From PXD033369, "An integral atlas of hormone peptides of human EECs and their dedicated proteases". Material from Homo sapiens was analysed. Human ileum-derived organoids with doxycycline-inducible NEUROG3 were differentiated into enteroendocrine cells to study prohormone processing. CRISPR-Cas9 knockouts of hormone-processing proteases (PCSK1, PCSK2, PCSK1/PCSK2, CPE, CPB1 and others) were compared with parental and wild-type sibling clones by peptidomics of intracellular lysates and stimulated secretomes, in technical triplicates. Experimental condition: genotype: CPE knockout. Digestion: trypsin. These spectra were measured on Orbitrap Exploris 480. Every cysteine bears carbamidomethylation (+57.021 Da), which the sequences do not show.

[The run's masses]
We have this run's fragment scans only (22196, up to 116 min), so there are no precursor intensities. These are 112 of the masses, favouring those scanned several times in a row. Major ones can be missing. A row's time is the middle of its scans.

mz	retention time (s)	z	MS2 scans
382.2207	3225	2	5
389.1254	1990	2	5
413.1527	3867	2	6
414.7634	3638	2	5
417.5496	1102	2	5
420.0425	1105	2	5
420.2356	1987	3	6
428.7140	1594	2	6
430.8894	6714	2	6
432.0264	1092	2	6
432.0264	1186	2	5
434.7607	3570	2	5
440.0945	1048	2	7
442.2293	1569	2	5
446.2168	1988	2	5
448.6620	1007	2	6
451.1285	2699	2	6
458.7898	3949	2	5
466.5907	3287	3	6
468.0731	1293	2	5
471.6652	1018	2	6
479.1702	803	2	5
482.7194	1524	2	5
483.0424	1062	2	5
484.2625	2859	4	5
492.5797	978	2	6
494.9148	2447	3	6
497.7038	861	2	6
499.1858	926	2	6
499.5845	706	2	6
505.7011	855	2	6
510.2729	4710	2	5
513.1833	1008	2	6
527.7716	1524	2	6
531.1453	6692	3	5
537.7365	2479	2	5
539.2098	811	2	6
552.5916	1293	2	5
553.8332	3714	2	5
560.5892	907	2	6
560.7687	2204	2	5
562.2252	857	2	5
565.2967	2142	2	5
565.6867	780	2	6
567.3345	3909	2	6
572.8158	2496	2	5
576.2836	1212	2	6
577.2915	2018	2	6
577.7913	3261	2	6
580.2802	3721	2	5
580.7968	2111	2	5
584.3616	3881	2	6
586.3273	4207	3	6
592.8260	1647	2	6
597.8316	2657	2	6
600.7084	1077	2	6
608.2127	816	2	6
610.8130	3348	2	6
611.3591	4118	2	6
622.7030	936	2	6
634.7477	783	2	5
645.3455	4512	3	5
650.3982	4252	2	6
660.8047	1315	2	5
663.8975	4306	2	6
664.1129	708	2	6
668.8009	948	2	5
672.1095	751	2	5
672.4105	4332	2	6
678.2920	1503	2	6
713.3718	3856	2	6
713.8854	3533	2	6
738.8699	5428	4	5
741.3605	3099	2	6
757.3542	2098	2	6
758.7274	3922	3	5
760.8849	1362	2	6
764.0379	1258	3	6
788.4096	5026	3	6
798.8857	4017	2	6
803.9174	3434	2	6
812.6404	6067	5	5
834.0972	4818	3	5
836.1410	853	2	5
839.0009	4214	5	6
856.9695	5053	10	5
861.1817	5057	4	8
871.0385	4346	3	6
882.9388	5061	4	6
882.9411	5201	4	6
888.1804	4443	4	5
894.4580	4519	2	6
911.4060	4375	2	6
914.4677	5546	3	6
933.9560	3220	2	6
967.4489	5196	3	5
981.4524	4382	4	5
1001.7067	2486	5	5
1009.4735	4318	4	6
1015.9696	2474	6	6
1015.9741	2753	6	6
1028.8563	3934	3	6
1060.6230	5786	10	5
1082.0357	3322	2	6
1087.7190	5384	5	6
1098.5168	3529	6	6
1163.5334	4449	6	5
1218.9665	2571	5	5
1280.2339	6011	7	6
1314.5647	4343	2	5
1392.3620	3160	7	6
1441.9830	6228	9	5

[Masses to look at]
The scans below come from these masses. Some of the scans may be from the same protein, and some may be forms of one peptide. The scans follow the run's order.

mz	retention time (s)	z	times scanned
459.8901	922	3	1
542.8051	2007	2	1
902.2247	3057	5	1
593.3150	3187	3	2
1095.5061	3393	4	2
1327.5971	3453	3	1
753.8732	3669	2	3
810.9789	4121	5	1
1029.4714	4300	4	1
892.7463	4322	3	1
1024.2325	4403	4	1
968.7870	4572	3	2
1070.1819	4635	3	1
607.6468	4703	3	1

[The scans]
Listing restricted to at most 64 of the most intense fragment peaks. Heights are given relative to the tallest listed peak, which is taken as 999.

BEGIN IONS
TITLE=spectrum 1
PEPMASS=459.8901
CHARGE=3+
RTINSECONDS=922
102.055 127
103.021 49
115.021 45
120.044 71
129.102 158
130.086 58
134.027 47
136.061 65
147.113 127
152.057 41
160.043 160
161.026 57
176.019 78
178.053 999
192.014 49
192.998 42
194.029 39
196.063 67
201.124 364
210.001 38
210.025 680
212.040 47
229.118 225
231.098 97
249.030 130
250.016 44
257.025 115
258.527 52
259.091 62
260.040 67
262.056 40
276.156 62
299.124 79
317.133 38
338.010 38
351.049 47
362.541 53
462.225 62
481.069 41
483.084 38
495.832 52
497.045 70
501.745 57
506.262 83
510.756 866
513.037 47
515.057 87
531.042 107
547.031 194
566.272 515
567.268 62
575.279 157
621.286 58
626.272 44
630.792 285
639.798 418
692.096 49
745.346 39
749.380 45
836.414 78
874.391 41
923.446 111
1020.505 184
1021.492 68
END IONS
Likeliest peptide: VEEPSSKDVMEK
Posterior probability: 99%
Fragment assignments: {"y1+": 147.113, "y2+": 276.156, "y4+": 506.262, "y5+": 621.286, "y6+": 749.380, "y7+": 836.414, "y8+": 923.446, "y8++": 462.225, "y9+": 1020.505, "y9++": 510.756, "y10++": 575.279, "y11++": 639.798, "b2+": 229.118, "y1-H2O+": 129.102, "y1-NH3+": 130.086, "y9-H2O++": 501.745, "y10-H2O++": 566.272, "y11-H2O++": 630.792, "a2+": 201.124, "internal EE-CO": 231.098, "internal EE": 259.091, "imm(E)": 102.055}

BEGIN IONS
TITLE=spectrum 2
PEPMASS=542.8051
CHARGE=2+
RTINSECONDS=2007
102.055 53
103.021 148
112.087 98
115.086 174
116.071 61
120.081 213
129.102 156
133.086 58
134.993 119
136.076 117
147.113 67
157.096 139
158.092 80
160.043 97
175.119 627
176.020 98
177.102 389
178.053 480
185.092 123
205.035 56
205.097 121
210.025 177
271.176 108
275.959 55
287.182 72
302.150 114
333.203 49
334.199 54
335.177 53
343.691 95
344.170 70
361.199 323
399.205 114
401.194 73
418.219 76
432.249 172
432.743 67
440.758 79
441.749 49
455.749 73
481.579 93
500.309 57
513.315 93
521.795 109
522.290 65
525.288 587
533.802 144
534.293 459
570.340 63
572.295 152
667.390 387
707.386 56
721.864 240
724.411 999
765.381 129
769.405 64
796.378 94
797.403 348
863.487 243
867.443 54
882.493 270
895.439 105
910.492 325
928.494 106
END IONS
Likeliest peptide: GFRGPGPQLR
Posterior probability: 99%
Fragment assignments: {"y1+": 175.119, "y4+": 513.315, "y5+": 570.340, "y6+": 667.390, "y6++": 334.199, "y7+": 724.411, "y8++": 440.758, "b2+": 205.097, "b3+": 361.199, "b4+": 418.219, "b6+": 572.295, "b7++": 335.177, "b8+": 797.403, "b8++": 399.205, "b9+": 910.492, "b9++": 455.749, "y1-NH3+": 158.092, "y2-NH3+": 271.176, "y7-NH3+": 707.386, "y8-NH3+": 863.487, "y8-NH3++": 432.249, "b3-NH3+": 344.170, "b4-NH3+": 401.194, "a2+": 177.102, "a3+": 333.203, "a9+": 882.493, "parent-H2O++": 533.802, "parent-NH3++": 534.293, "imm(R-NH3)": 112.087, "imm(F)": 120.081}

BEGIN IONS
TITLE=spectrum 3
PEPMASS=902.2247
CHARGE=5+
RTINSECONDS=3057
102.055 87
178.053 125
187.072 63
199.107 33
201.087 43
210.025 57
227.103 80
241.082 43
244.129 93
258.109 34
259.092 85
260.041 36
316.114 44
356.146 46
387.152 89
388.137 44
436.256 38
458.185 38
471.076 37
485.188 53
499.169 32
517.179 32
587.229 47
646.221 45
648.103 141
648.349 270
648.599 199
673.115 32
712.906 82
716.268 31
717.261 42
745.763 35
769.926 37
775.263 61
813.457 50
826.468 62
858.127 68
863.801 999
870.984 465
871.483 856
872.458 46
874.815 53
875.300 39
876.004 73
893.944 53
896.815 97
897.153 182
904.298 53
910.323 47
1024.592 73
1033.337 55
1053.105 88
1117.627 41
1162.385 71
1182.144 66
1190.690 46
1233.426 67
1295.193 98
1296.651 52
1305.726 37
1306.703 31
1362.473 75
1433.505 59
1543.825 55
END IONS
Likeliest peptide: EEEEEEEEEAEAGEEAVPEEEGPTVVLNPHPSLGYKEIRK
Posterior probability: 99%
Fragment assignments: {"y10+": 1190.690, "y12++": 712.906, "y13++": 769.926, "y14++": 826.468, "y15++": 876.004, "y18++": 1024.592, "y19++": 1053.105, "y20++": 1117.627, "y21++": 1182.144, "y23++": 1295.193, "y23+++": 863.801, "y24+++": 896.815, "b2+": 259.092, "b3+": 388.137, "b4+": 517.179, "b5+": 646.221, "b6+": 775.263, "b7+": 904.298, "b8+": 1033.337, "b9+": 1162.385, "b10+": 1233.426, "b11+": 1362.473, "b12+": 1433.505, "b2-H2O+": 241.082, "b4-H2O+": 499.169, "a1+": 102.055, "internal GE": 187.072, "internal PT": 199.107, "internal EA": 201.087, "internal PE": 227.103, "internal EAG": 258.109, "internal GEE": 316.114, "internal PEE": 356.146, "internal EAGE": 387.152, "internal PEEE": 485.188, "y24+++ M+1": 897.153}

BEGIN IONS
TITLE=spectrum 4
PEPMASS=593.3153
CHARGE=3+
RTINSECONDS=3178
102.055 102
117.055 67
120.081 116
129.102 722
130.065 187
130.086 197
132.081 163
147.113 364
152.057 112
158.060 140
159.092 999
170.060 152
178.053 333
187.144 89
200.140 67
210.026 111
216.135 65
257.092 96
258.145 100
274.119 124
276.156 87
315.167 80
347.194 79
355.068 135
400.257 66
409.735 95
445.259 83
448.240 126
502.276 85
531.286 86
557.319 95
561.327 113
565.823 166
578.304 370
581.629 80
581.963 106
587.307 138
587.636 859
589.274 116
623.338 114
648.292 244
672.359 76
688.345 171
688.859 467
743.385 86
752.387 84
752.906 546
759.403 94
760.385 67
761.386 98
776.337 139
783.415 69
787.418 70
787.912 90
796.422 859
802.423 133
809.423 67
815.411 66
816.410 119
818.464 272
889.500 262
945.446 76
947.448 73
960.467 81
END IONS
Likeliest peptide: WSKMDQLAKELTAEK
Posterior probability: 99%
Fragment assignments: {"y1+": 147.113, "y2+": 276.156, "y3+": 347.194, "y4+": 448.240, "y5+": 561.327, "y7+": 818.464, "y7++": 409.735, "y8+": 889.500, "y8++": 445.259, "y10++": 565.823, "y11++": 623.338, "y12++": 688.859, "y13++": 752.906, "y13+++": 502.276, "y14++": 796.422, "y14+++": 531.286, "b2+": 274.119, "b6+": 776.337, "b8+": 960.467, "b14++": 816.410, "y1-H2O+": 129.102, "y1-NH3+": 130.086, "y2-H2O+": 258.145, "y6-H2O+": 672.359, "y14-H2O++": 787.418, "y14-NH3++": 787.912, "parent-H2O+++": 587.307, "parent-NH3+++": 587.636, "internal AK": 200.140, "internal SK": 216.135, "imm(E)": 102.055, "imm(W)": 159.092}

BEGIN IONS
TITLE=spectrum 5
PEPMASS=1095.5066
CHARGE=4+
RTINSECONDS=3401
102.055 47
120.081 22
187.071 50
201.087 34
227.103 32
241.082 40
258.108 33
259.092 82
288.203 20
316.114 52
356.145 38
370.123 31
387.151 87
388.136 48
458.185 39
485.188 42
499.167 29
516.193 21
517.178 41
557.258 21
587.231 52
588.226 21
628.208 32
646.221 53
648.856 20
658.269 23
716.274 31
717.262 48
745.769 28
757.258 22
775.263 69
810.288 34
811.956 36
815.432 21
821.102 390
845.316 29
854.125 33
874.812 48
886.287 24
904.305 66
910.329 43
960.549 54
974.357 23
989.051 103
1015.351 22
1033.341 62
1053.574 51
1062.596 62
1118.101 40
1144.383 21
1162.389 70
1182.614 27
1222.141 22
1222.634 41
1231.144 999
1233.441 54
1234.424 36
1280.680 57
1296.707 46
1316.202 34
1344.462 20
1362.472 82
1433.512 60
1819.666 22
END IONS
Against scan 3, the neutral mass is about 128.09 Da lighter. Shared peaks include that scan's b5+, b6+, b7+, b8+, b9+, b10+, b11+ and b12+. Shifted by that mass, divided by the ion's charge: that scan's y10+ to 1062.596 (y9+ here), y12++ to 648.856 (y11++ here), y15++ to 811.956 (y14++ here), y18++ to 960.549 (y17++ here), y19++ to 989.051 (y18++ here).
Likeliest peptide: EEEEEEEEEAEAGEEAVPEEEGPTVVLNPHPSLGYKEIR
Posterior probability: 99%
Fragment assignments: {"y2+": 288.203, "y9+": 1062.596, "y11+": 1296.707, "y11++": 648.856, "y14++": 811.956, "y17++": 960.549, "y18++": 989.051, "y19++": 1053.574, "y20++": 1118.101, "y21++": 1182.614, "y22++": 1231.144, "y22+++": 821.102, "y23++": 1280.680, "y23+++": 854.125, "y24++": 1316.202, "b2+": 259.092, "b3+": 388.136, "b4+": 517.178, "b5+": 646.221, "b6+": 775.263, "b7+": 904.305, "b8+": 1033.341, "b9+": 1162.389, "b10+": 1233.441, "b11+": 1362.472, "b12+": 1433.512, "b16+": 1819.666, "y22-H2O++": 1222.141, "y22-NH3++": 1222.634, "b2-H2O+": 241.082, "b3-H2O+": 370.123, "b4-H2O+": 499.167, "b5-H2O+": 628.208, "b6-H2O+": 757.258, "b7-H2O+": 886.287, "b8-H2O+": 1015.351, "b9-H2O+": 1144.383, "b11-H2O+": 1344.462, "a1+": 102.055, "internal GE": 187.071, "internal EA": 201.087, "internal PE": 227.103, "internal EAG": 258.108, "internal GEE": 316.114, "internal PEE": 356.145, "internal EAGE": 387.151, "internal PEEE": 485.188}

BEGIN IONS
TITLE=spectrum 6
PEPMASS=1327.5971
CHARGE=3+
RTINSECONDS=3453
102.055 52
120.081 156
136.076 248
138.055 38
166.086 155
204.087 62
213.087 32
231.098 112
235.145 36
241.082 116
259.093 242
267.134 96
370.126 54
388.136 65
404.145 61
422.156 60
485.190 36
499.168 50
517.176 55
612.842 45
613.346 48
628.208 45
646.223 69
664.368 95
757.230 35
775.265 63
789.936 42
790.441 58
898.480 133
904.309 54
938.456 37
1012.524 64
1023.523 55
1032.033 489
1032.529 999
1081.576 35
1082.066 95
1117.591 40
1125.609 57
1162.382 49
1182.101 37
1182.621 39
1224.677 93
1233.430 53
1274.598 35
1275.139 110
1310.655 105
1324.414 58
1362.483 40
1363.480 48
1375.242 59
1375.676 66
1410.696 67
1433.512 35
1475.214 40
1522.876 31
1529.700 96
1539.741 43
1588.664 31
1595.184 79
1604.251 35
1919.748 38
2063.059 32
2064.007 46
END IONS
Relative to scan 5, the neutral mass is about 398.23 Da lighter. Recurring here: that scan's b3+, b4+, b5+, b6+, b7+, b10+, b11+ and b12+. Shifted by that mass, divided by the ion's charge: that scan's y9+ to 664.368 (y6+ here), y11+ to 898.480 (y8+ here), y14++ to 612.842 (y11++ here), y18++ to 789.936 (y15++ here), y22++ to 1032.033 (y19++ here).
Likeliest peptide: EEEEEEEEEAEAGEEAVPEEEGPTVVLNPHPSLGYK
Posterior probability: 99%
Fragment assignments: {"y6+": 664.368, "y8+": 898.480, "y9+": 1012.524, "y10+": 1125.609, "y11+": 1224.677, "y11++": 612.842, "y15++": 789.936, "y19+": 2063.059, "y19++": 1032.033, "b2+": 259.093, "b3+": 388.136, "b4+": 517.176, "b5+": 646.223, "b6+": 775.265, "b7+": 904.309, "b10+": 1233.430, "b11+": 1362.483, "b12+": 1433.512, "y19-NH3++": 1023.523, "b2-H2O+": 241.082, "b3-H2O+": 370.126, "b4-H2O+": 499.168, "b5-H2O+": 628.208, "a1+": 102.055, "a2+": 231.098, "internal PEEE": 485.190, "imm(Y)": 136.076, "y11++ M+1": 613.346, "y15++ M+1": 790.441, "y19++ M+1": 1032.529, "b11+ M+1": 1363.480}

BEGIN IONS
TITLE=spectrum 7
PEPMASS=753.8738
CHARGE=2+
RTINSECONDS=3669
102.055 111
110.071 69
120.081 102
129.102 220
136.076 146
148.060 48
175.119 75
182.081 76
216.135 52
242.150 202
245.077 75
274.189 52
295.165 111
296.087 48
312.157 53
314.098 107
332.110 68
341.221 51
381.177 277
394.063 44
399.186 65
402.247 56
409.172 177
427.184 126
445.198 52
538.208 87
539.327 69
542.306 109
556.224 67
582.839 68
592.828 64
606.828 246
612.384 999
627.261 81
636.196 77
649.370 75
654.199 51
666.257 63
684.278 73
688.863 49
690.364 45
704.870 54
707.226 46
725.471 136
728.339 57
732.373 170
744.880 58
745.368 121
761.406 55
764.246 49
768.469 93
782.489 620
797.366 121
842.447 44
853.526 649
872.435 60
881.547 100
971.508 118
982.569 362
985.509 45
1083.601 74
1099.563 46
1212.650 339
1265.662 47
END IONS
Likeliest peptide: EDS(+79.97)LEAGLPLQVR
Posterior probability: 95%
Fragment assignments: {"y1+": 175.119, "y2+": 274.189, "y3+": 402.247, "y5+": 612.384, "y6+": 725.471, "y7+": 782.489, "y8+": 853.526, "y9+": 982.569, "b2+": 245.077, "b5+": 654.199, "y10-H2O++": 539.327, "y11-H3PO4++": 582.839, "b3-H3PO4+": 314.098, "b3-H2O+": 394.063, "b4-H3PO4+": 427.184, "b5-H3PO4+": 556.224, "b5-H2O+": 636.196, "b6-H3PO4+": 627.261, "b6-H2O+": 707.226, "b7-H3PO4+": 684.278, "b7-H2O+": 764.246, "b8-H3PO4+": 797.366, "a1+": 102.055, "parent-H3PO4++": 704.870, "internal LQ": 242.150, "internal LQV": 341.221}

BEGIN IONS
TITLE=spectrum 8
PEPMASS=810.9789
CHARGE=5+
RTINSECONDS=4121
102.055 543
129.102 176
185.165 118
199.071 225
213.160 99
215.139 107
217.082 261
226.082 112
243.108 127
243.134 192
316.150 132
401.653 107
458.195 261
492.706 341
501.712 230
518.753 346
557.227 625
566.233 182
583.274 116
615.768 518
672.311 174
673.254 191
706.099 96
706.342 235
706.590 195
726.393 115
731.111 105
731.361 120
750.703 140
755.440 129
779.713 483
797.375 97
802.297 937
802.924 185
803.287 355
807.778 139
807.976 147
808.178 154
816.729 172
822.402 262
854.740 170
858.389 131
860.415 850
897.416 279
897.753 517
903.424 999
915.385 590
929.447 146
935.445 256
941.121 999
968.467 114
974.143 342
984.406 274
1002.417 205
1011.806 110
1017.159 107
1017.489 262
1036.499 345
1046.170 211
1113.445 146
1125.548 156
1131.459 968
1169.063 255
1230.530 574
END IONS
Likeliest peptide: HSGFEDELSEVLENQSSQAELKEAVEEPSSKDVM(+15.99)EK
Posterior probability: 90%
Fragment assignments: {"y9+": 1036.499, "y9++": 518.753, "y10++": 583.274, "y14++": 797.375, "y20++": 1125.548, "y20+++": 750.703, "y21++": 1169.063, "y21+++": 779.713, "y22+++": 822.402, "y23+++": 860.415, "y24+++": 903.424, "y25+++": 941.121, "y26+++": 974.143, "y27+++": 1017.159, "y28+++": 1046.170, "b6+": 673.254, "b7+": 802.297, "b7++": 401.653, "b8+": 915.385, "b8++": 458.195, "b9+": 1002.417, "b9++": 501.712, "b10+": 1131.459, "b10++": 566.233, "b11+": 1230.530, "b11++": 615.768, "b12++": 672.311, "y1-H2O+": 129.102, "b9-H2O+": 984.406, "b9-H2O++": 492.706, "b10-H2O+": 1113.445, "b10-H2O++": 557.227, "internal VL-CO": 185.165, "internal SE-H2O": 199.071, "internal VL": 213.160, "internal EL-CO": 215.139, "internal SE": 217.082, "internal NQ": 243.108, "internal EL": 243.134, "internal SEV": 316.150, "imm(E)": 102.055, "y27+++ M+1": 1017.489}

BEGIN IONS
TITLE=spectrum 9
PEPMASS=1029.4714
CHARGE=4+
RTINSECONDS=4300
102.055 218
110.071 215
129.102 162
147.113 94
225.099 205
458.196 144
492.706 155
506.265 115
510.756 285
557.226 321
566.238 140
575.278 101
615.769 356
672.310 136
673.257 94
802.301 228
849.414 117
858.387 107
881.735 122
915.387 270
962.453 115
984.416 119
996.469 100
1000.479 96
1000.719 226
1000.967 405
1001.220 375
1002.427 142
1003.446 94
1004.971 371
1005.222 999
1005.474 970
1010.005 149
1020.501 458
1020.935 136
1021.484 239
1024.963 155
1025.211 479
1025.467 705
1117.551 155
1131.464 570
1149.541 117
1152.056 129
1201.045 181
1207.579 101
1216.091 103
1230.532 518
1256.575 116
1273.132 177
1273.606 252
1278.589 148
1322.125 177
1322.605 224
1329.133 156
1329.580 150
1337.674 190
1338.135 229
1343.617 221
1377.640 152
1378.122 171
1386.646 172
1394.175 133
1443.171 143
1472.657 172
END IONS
Compared with scan 8, the neutral mass is about 64.00 Da heavier. The peaks in common include scan 8's b8+, b8++, b9+, b10+, b10++, b11+, b11++ and b12++. Moved by the same mass, divided by the ion's charge: that scan's y21++ to 1201.045, y23+++ to 881.735, y25+++ to 962.453.
Likeliest peptide: HSGFEDELSEVLENQS(+79.97)SQAELKEAVEEPSSKDVMEK
Posterior probability: 80%
Also possible: HSGFEDELSEVLENQSS(+79.97)QAELKEAVEEPSSKDVMEK (15%)
Positional isomers that this scan does not fully resolve.
Fragment assignments, taking the likeliest candidate: {"y1+": 147.113, "y4+": 506.265, "y9+": 1020.501, "y9++": 510.756, "y10+": 1149.541, "y10++": 575.278, "y11+": 1278.589, "y18++": 1010.005, "y20++": 1117.551, "y21++": 1201.045, "y23+++": 881.735, "y25++": 1443.171, "y25+++": 962.453, "b2+": 225.099, "b6+": 673.257, "b7+": 802.301, "b8+": 915.387, "b8++": 458.196, "b9+": 1002.427, "b10+": 1131.464, "b10++": 566.238, "b11+": 1230.532, "b11++": 615.769, "b12+": 1343.617, "b12++": 672.310, "b13+": 1472.657, "y1-H2O+": 129.102, "y21-H3PO4++": 1152.056, "y22-H3PO4++": 1216.091, "y22-NH3++": 1256.575, "y25-H3PO4++": 1394.175, "b9-H2O+": 984.416, "b9-H2O++": 492.706, "b10-H2O++": 557.226, "parent-H3PO4++++": 1004.971, "parent-H2O++++": 1024.963, "parent-NH3++++": 1025.211, "imm(E)": 102.055, "imm(H)": 110.071, "parent-H3PO4++++ M+1": 1005.222, "parent-H3PO4++++ M+2": 1005.474, "parent-NH3++++ M+1": 1025.467}

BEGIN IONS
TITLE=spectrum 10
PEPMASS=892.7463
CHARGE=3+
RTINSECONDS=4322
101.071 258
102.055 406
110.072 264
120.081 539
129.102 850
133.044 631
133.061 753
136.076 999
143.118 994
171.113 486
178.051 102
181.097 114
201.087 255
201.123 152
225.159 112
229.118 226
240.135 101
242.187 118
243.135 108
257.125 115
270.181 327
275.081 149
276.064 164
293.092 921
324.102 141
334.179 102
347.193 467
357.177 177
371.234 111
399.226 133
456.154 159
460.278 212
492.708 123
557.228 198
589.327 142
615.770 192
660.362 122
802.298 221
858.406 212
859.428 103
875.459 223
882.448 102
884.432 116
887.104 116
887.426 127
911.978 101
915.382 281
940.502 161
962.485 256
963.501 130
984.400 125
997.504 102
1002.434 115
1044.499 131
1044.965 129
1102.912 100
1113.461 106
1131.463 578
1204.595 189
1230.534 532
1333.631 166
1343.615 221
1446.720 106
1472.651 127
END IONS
Relative to scan 8, this peptide measures about 1374.64 Da lighter. Recurring here: that scan's b7+, b8+, b9+, b10+, b11+ and b11++.
Likeliest peptide: HSGFEDELSEVLENQSSQAELKEA
Posterior probability: 99%
Fragment assignments: {"y3+": 347.193, "y4+": 460.278, "y5+": 589.327, "y6+": 660.362, "y8+": 875.459, "y9+": 962.485, "y11+": 1204.595, "y12+": 1333.631, "y13+": 1446.720, "b7+": 802.298, "b8+": 915.382, "b9+": 1002.434, "b10+": 1131.463, "b11+": 1230.534, "b11++": 615.770, "b12+": 1343.615, "b13+": 1472.651, "y2-H2O+": 201.087, "y8-NH3+": 858.406, "b9-H2O+": 984.400, "b9-H2O++": 492.708, "b10-H2O+": 1113.461, "b10-H2O++": 557.228, "internal LEN": 357.177, "internal ELK": 371.234, "imm(Q)": 101.071, "imm(E)": 102.055, "imm(H)": 110.072, "imm(F)": 120.081}

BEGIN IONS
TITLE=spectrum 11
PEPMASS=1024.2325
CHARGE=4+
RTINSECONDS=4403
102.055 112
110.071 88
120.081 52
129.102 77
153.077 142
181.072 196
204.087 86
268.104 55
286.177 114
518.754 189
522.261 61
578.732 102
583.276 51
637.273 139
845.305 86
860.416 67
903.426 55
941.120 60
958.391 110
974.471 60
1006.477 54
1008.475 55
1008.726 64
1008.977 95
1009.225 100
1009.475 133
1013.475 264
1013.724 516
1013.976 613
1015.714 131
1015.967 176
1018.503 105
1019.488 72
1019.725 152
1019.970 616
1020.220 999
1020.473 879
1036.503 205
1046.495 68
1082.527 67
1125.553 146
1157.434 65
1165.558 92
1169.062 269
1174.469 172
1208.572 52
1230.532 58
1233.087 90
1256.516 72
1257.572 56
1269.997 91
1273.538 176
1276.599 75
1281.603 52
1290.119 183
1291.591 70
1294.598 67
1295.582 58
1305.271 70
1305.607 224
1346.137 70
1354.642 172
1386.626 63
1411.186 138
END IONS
Likeliest peptide: (+43.01)-HSGFEDELSEVLENQSSQAELKEAVEEPSSKDVM(+15.99)EK
Posterior probability: 35%
Also possible: another sequence or form (65%)
Fragment assignments: {"y4+": 522.261, "y9+": 1036.503, "y9++": 518.754, "y10+": 1165.558, "y10++": 583.276, "y11+": 1294.598, "y20++": 1125.553, "y21++": 1169.062, "y22++": 1233.087, "y23++": 1290.119, "y23+++": 860.416, "y24++": 1354.642, "y24+++": 903.426, "y25++": 1411.186, "y25+++": 941.120, "y35+++": 1305.271, "b1+": 181.072, "b2+": 268.104, "b7+": 845.305, "b8+": 958.391, "b10+": 1174.469, "b11+": 1273.538, "b11++": 637.273, "b12+": 1386.626, "y1-H2O+": 129.102, "y9-H2O+": 1018.503, "y9-NH3+": 1019.488, "y18-NH3++": 1009.475, "y23-NH3++": 1281.603, "y24-NH3++": 1346.137, "b10-H2O++": 578.732, "a1+": 153.077, "parent-H2O++++": 1019.725, "parent-NH3++++": 1019.970, "imm(E)": 102.055, "imm(H)": 110.071, "imm(F)": 120.081, "parent-NH3++++ M+1": 1020.220, "parent-NH3++++ M+2": 1020.473, "y35+++ M+1": 1305.607}

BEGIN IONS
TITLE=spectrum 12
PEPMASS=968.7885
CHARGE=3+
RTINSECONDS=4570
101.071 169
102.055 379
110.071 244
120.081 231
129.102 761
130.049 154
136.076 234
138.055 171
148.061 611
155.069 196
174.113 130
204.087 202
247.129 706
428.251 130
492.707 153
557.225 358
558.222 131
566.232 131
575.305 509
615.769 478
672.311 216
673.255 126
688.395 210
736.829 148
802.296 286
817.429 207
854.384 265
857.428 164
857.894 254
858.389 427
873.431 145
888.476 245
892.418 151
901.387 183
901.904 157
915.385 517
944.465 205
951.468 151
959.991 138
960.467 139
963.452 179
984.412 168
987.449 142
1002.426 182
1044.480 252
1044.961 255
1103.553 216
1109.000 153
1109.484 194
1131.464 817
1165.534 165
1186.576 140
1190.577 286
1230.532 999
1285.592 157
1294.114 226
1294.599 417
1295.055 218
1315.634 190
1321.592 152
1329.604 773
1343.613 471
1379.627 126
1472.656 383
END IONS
Compared with scan 10, this peptide measures about 228.13 Da heavier. Recurring here: scan 10's b7+, b8+, b9+, b10+, b11+, b11++, b12+ and b13+. Shifted by that mass: that scan's y4+ to 688.395 (y6+ here), y6+ to 888.476 (y8+ here).
Likeliest peptide: HSGFEDELSEVLENQSSQAELKEAVE
Posterior probability: 99%
Fragment assignments: {"y1+": 148.061, "y2+": 247.129, "y5+": 575.305, "y6+": 688.395, "y7+": 817.429, "y8+": 888.476, "y10+": 1103.553, "y11+": 1190.577, "b5+": 558.222, "b6+": 673.255, "b7+": 802.296, "b8+": 915.385, "b9+": 1002.426, "b10+": 1131.464, "b10++": 566.232, "b11+": 1230.532, "b11++": 615.769, "b12+": 1343.613, "b12++": 672.311, "b13+": 1472.656, "b13++": 736.829, "b15++": 857.894, "b16++": 901.387, "b19++": 1044.480, "b20++": 1109.000, "b21++": 1165.534, "b23++": 1294.114, "b24++": 1329.604, "y1-H2O+": 130.049, "b9-H2O+": 984.412, "b9-H2O++": 492.707, "b10-H2O++": 557.225, "b23-NH3++": 1285.592, "internal KEAV": 428.251, "imm(Q)": 101.071, "imm(E)": 102.055, "imm(H)": 110.071, "imm(F)": 120.081, "b15++ M+1": 858.389}

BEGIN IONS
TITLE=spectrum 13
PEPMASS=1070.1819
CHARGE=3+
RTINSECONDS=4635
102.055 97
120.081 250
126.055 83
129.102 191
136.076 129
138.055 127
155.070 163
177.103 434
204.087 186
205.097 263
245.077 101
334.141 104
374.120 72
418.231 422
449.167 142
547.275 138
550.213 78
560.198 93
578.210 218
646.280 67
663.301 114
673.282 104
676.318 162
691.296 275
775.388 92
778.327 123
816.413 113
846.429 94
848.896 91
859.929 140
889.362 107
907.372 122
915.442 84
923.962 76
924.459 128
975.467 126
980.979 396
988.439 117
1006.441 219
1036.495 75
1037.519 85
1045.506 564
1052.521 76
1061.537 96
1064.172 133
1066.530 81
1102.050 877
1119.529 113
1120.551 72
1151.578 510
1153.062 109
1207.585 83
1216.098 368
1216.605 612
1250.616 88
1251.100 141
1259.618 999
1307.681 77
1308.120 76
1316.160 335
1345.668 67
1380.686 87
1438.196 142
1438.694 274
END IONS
Likeliest peptide: GFEDELSEVLENQSSQAELKEAVEEPSSK
Posterior probability: 99%
Fragment assignments: {"y4+": 418.231, "y5+": 547.275, "y6+": 676.318, "y7+": 775.388, "y8+": 846.429, "y9+": 975.467, "y15++": 816.413, "y16++": 859.929, "y17++": 923.962, "y18++": 980.979, "y19++": 1045.506, "y20++": 1102.050, "y21++": 1151.578, "y22++": 1216.098, "y23++": 1259.618, "y24++": 1316.160, "y25++": 1380.686, "y26++": 1438.196, "b2+": 205.097, "b3+": 334.141, "b4+": 449.167, "b5+": 578.210, "b6+": 691.296, "b7+": 778.327, "b8+": 907.372, "b9+": 1006.441, "b10+": 1119.529, "y1-H2O+": 129.102, "y17-NH3++": 915.442, "y19-H2O++": 1036.495, "y22-NH3++": 1207.585, "y23-H2O++": 1250.616, "y23-NH3++": 1251.100, "b5-H2O+": 560.198, "b6-H2O+": 673.282, "b8-H2O+": 889.362, "b9-H2O+": 988.439, "a2+": 177.103, "a5+": 550.213, "a6+": 663.301, "parent-H2O+++": 1064.172, "internal ED": 245.077, "internal EDE": 374.120, "imm(E)": 102.055, "imm(F)": 120.081, "y17++ M+1": 924.459, "y22++ M+1": 1216.605, "y26++ M+1": 1438.694}

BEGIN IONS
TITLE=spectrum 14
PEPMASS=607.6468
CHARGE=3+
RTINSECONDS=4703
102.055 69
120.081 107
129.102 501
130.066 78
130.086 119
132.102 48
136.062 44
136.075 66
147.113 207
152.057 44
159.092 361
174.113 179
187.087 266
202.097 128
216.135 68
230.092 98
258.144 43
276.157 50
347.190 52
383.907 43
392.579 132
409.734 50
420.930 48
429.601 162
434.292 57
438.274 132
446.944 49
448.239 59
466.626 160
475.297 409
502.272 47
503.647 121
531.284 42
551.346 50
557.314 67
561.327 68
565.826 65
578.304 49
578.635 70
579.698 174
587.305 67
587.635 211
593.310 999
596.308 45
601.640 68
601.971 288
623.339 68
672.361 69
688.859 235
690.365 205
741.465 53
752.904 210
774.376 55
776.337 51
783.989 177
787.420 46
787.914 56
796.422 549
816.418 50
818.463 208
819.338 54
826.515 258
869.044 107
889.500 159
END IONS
Against scan 4, the neutral mass is about 42.99 Da heavier. Shared peaks include that scan's y8+, y10++, y11++, y12++, y13++, y13+++, y14++ and y14+++. Moved by the same mass: scan 4's b6+ to 819.338.
Likeliest peptide: (+43.01)-WSKMDQLAKELTAEK
Posterior probability: 85%
Also possible: another sequence or form (15%)
Fragment assignments: {"y1+": 147.113, "y2+": 276.157, "y3+": 347.190, "y4+": 448.239, "y5+": 561.327, "y6+": 690.365, "y7+": 818.463, "y7++": 409.734, "y8+": 889.500, "y10++": 565.826, "y11++": 623.339, "y12++": 688.859, "y13++": 752.904, "y13+++": 502.272, "y14++": 796.422, "y14+++": 531.284, "b1+": 230.092, "b6+": 819.338, "y1-H2O+": 129.102, "y1-NH3+": 130.086, "y2-H2O+": 258.144, "y2-NH3++": 130.066, "y6-H2O+": 672.361, "y10-NH3++": 557.314, "y14-H2O++": 787.420, "y14-NH3++": 787.914, "a1+": 202.097, "parent-H2O+++": 601.640, "parent-NH3+++": 601.971, "internal SK": 216.135, "imm(E)": 102.055, "imm(W)": 159.092}

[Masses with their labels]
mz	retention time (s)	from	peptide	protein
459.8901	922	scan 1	VEEPSSKDVMEK	CHGA
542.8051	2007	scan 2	GFRGPGPQLR	CHGA
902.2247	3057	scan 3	EEEEEEEEEAEAGEEAVPEEEGPTVVLNPHPSLGYKEIRK	CHGA
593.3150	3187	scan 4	WSKMDQLAKELTAEK	CHGA
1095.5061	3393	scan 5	EEEEEEEEEAEAGEEAVPEEEGPTVVLNPHPSLGYKEIR	CHGA
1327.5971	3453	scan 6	EEEEEEEEEAEAGEEAVPEEEGPTVVLNPHPSLGYK	CHGA
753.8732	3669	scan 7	EDS(+79.97)LEAGLPLQVR	CHGA
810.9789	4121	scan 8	HSGFEDELSEVLENQSSQAELKEAVEEPSSKDVM(+15.99)EK	CHGA
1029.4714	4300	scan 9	HSGFEDELSEVLENQS(+79.97)SQAELKEAVEEPSSKDVMEK (site uncertain)	CHGA
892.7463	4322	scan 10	HSGFEDELSEVLENQSSQAELKEA	CHGA
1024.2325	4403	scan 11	(+43.01)-HSGFEDELSEVLENQSSQAELKEAVEEPSSKDVM(+15.99)EK (only a guess)	CHGA, if the peptide is right
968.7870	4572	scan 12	HSGFEDELSEVLENQSSQAELKEAVE	CHGA
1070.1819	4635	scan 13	GFEDELSEVLENQSSQAELKEAVEEPSSK	CHGA
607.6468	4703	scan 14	(+43.01)-WSKMDQLAKELTAEK	CHGA

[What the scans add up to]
- Scans 1, 2, 3, 4, 5, 6, 7, 8, 9, 10, 12, 13 and 14: 11 peptides of Chromogranin-A (CHGA, P10645). These scans cover residues 97-132, 228-267, 342-356, 382-391 and 400-412 of its 457 residues. Scan 11 may belong here too.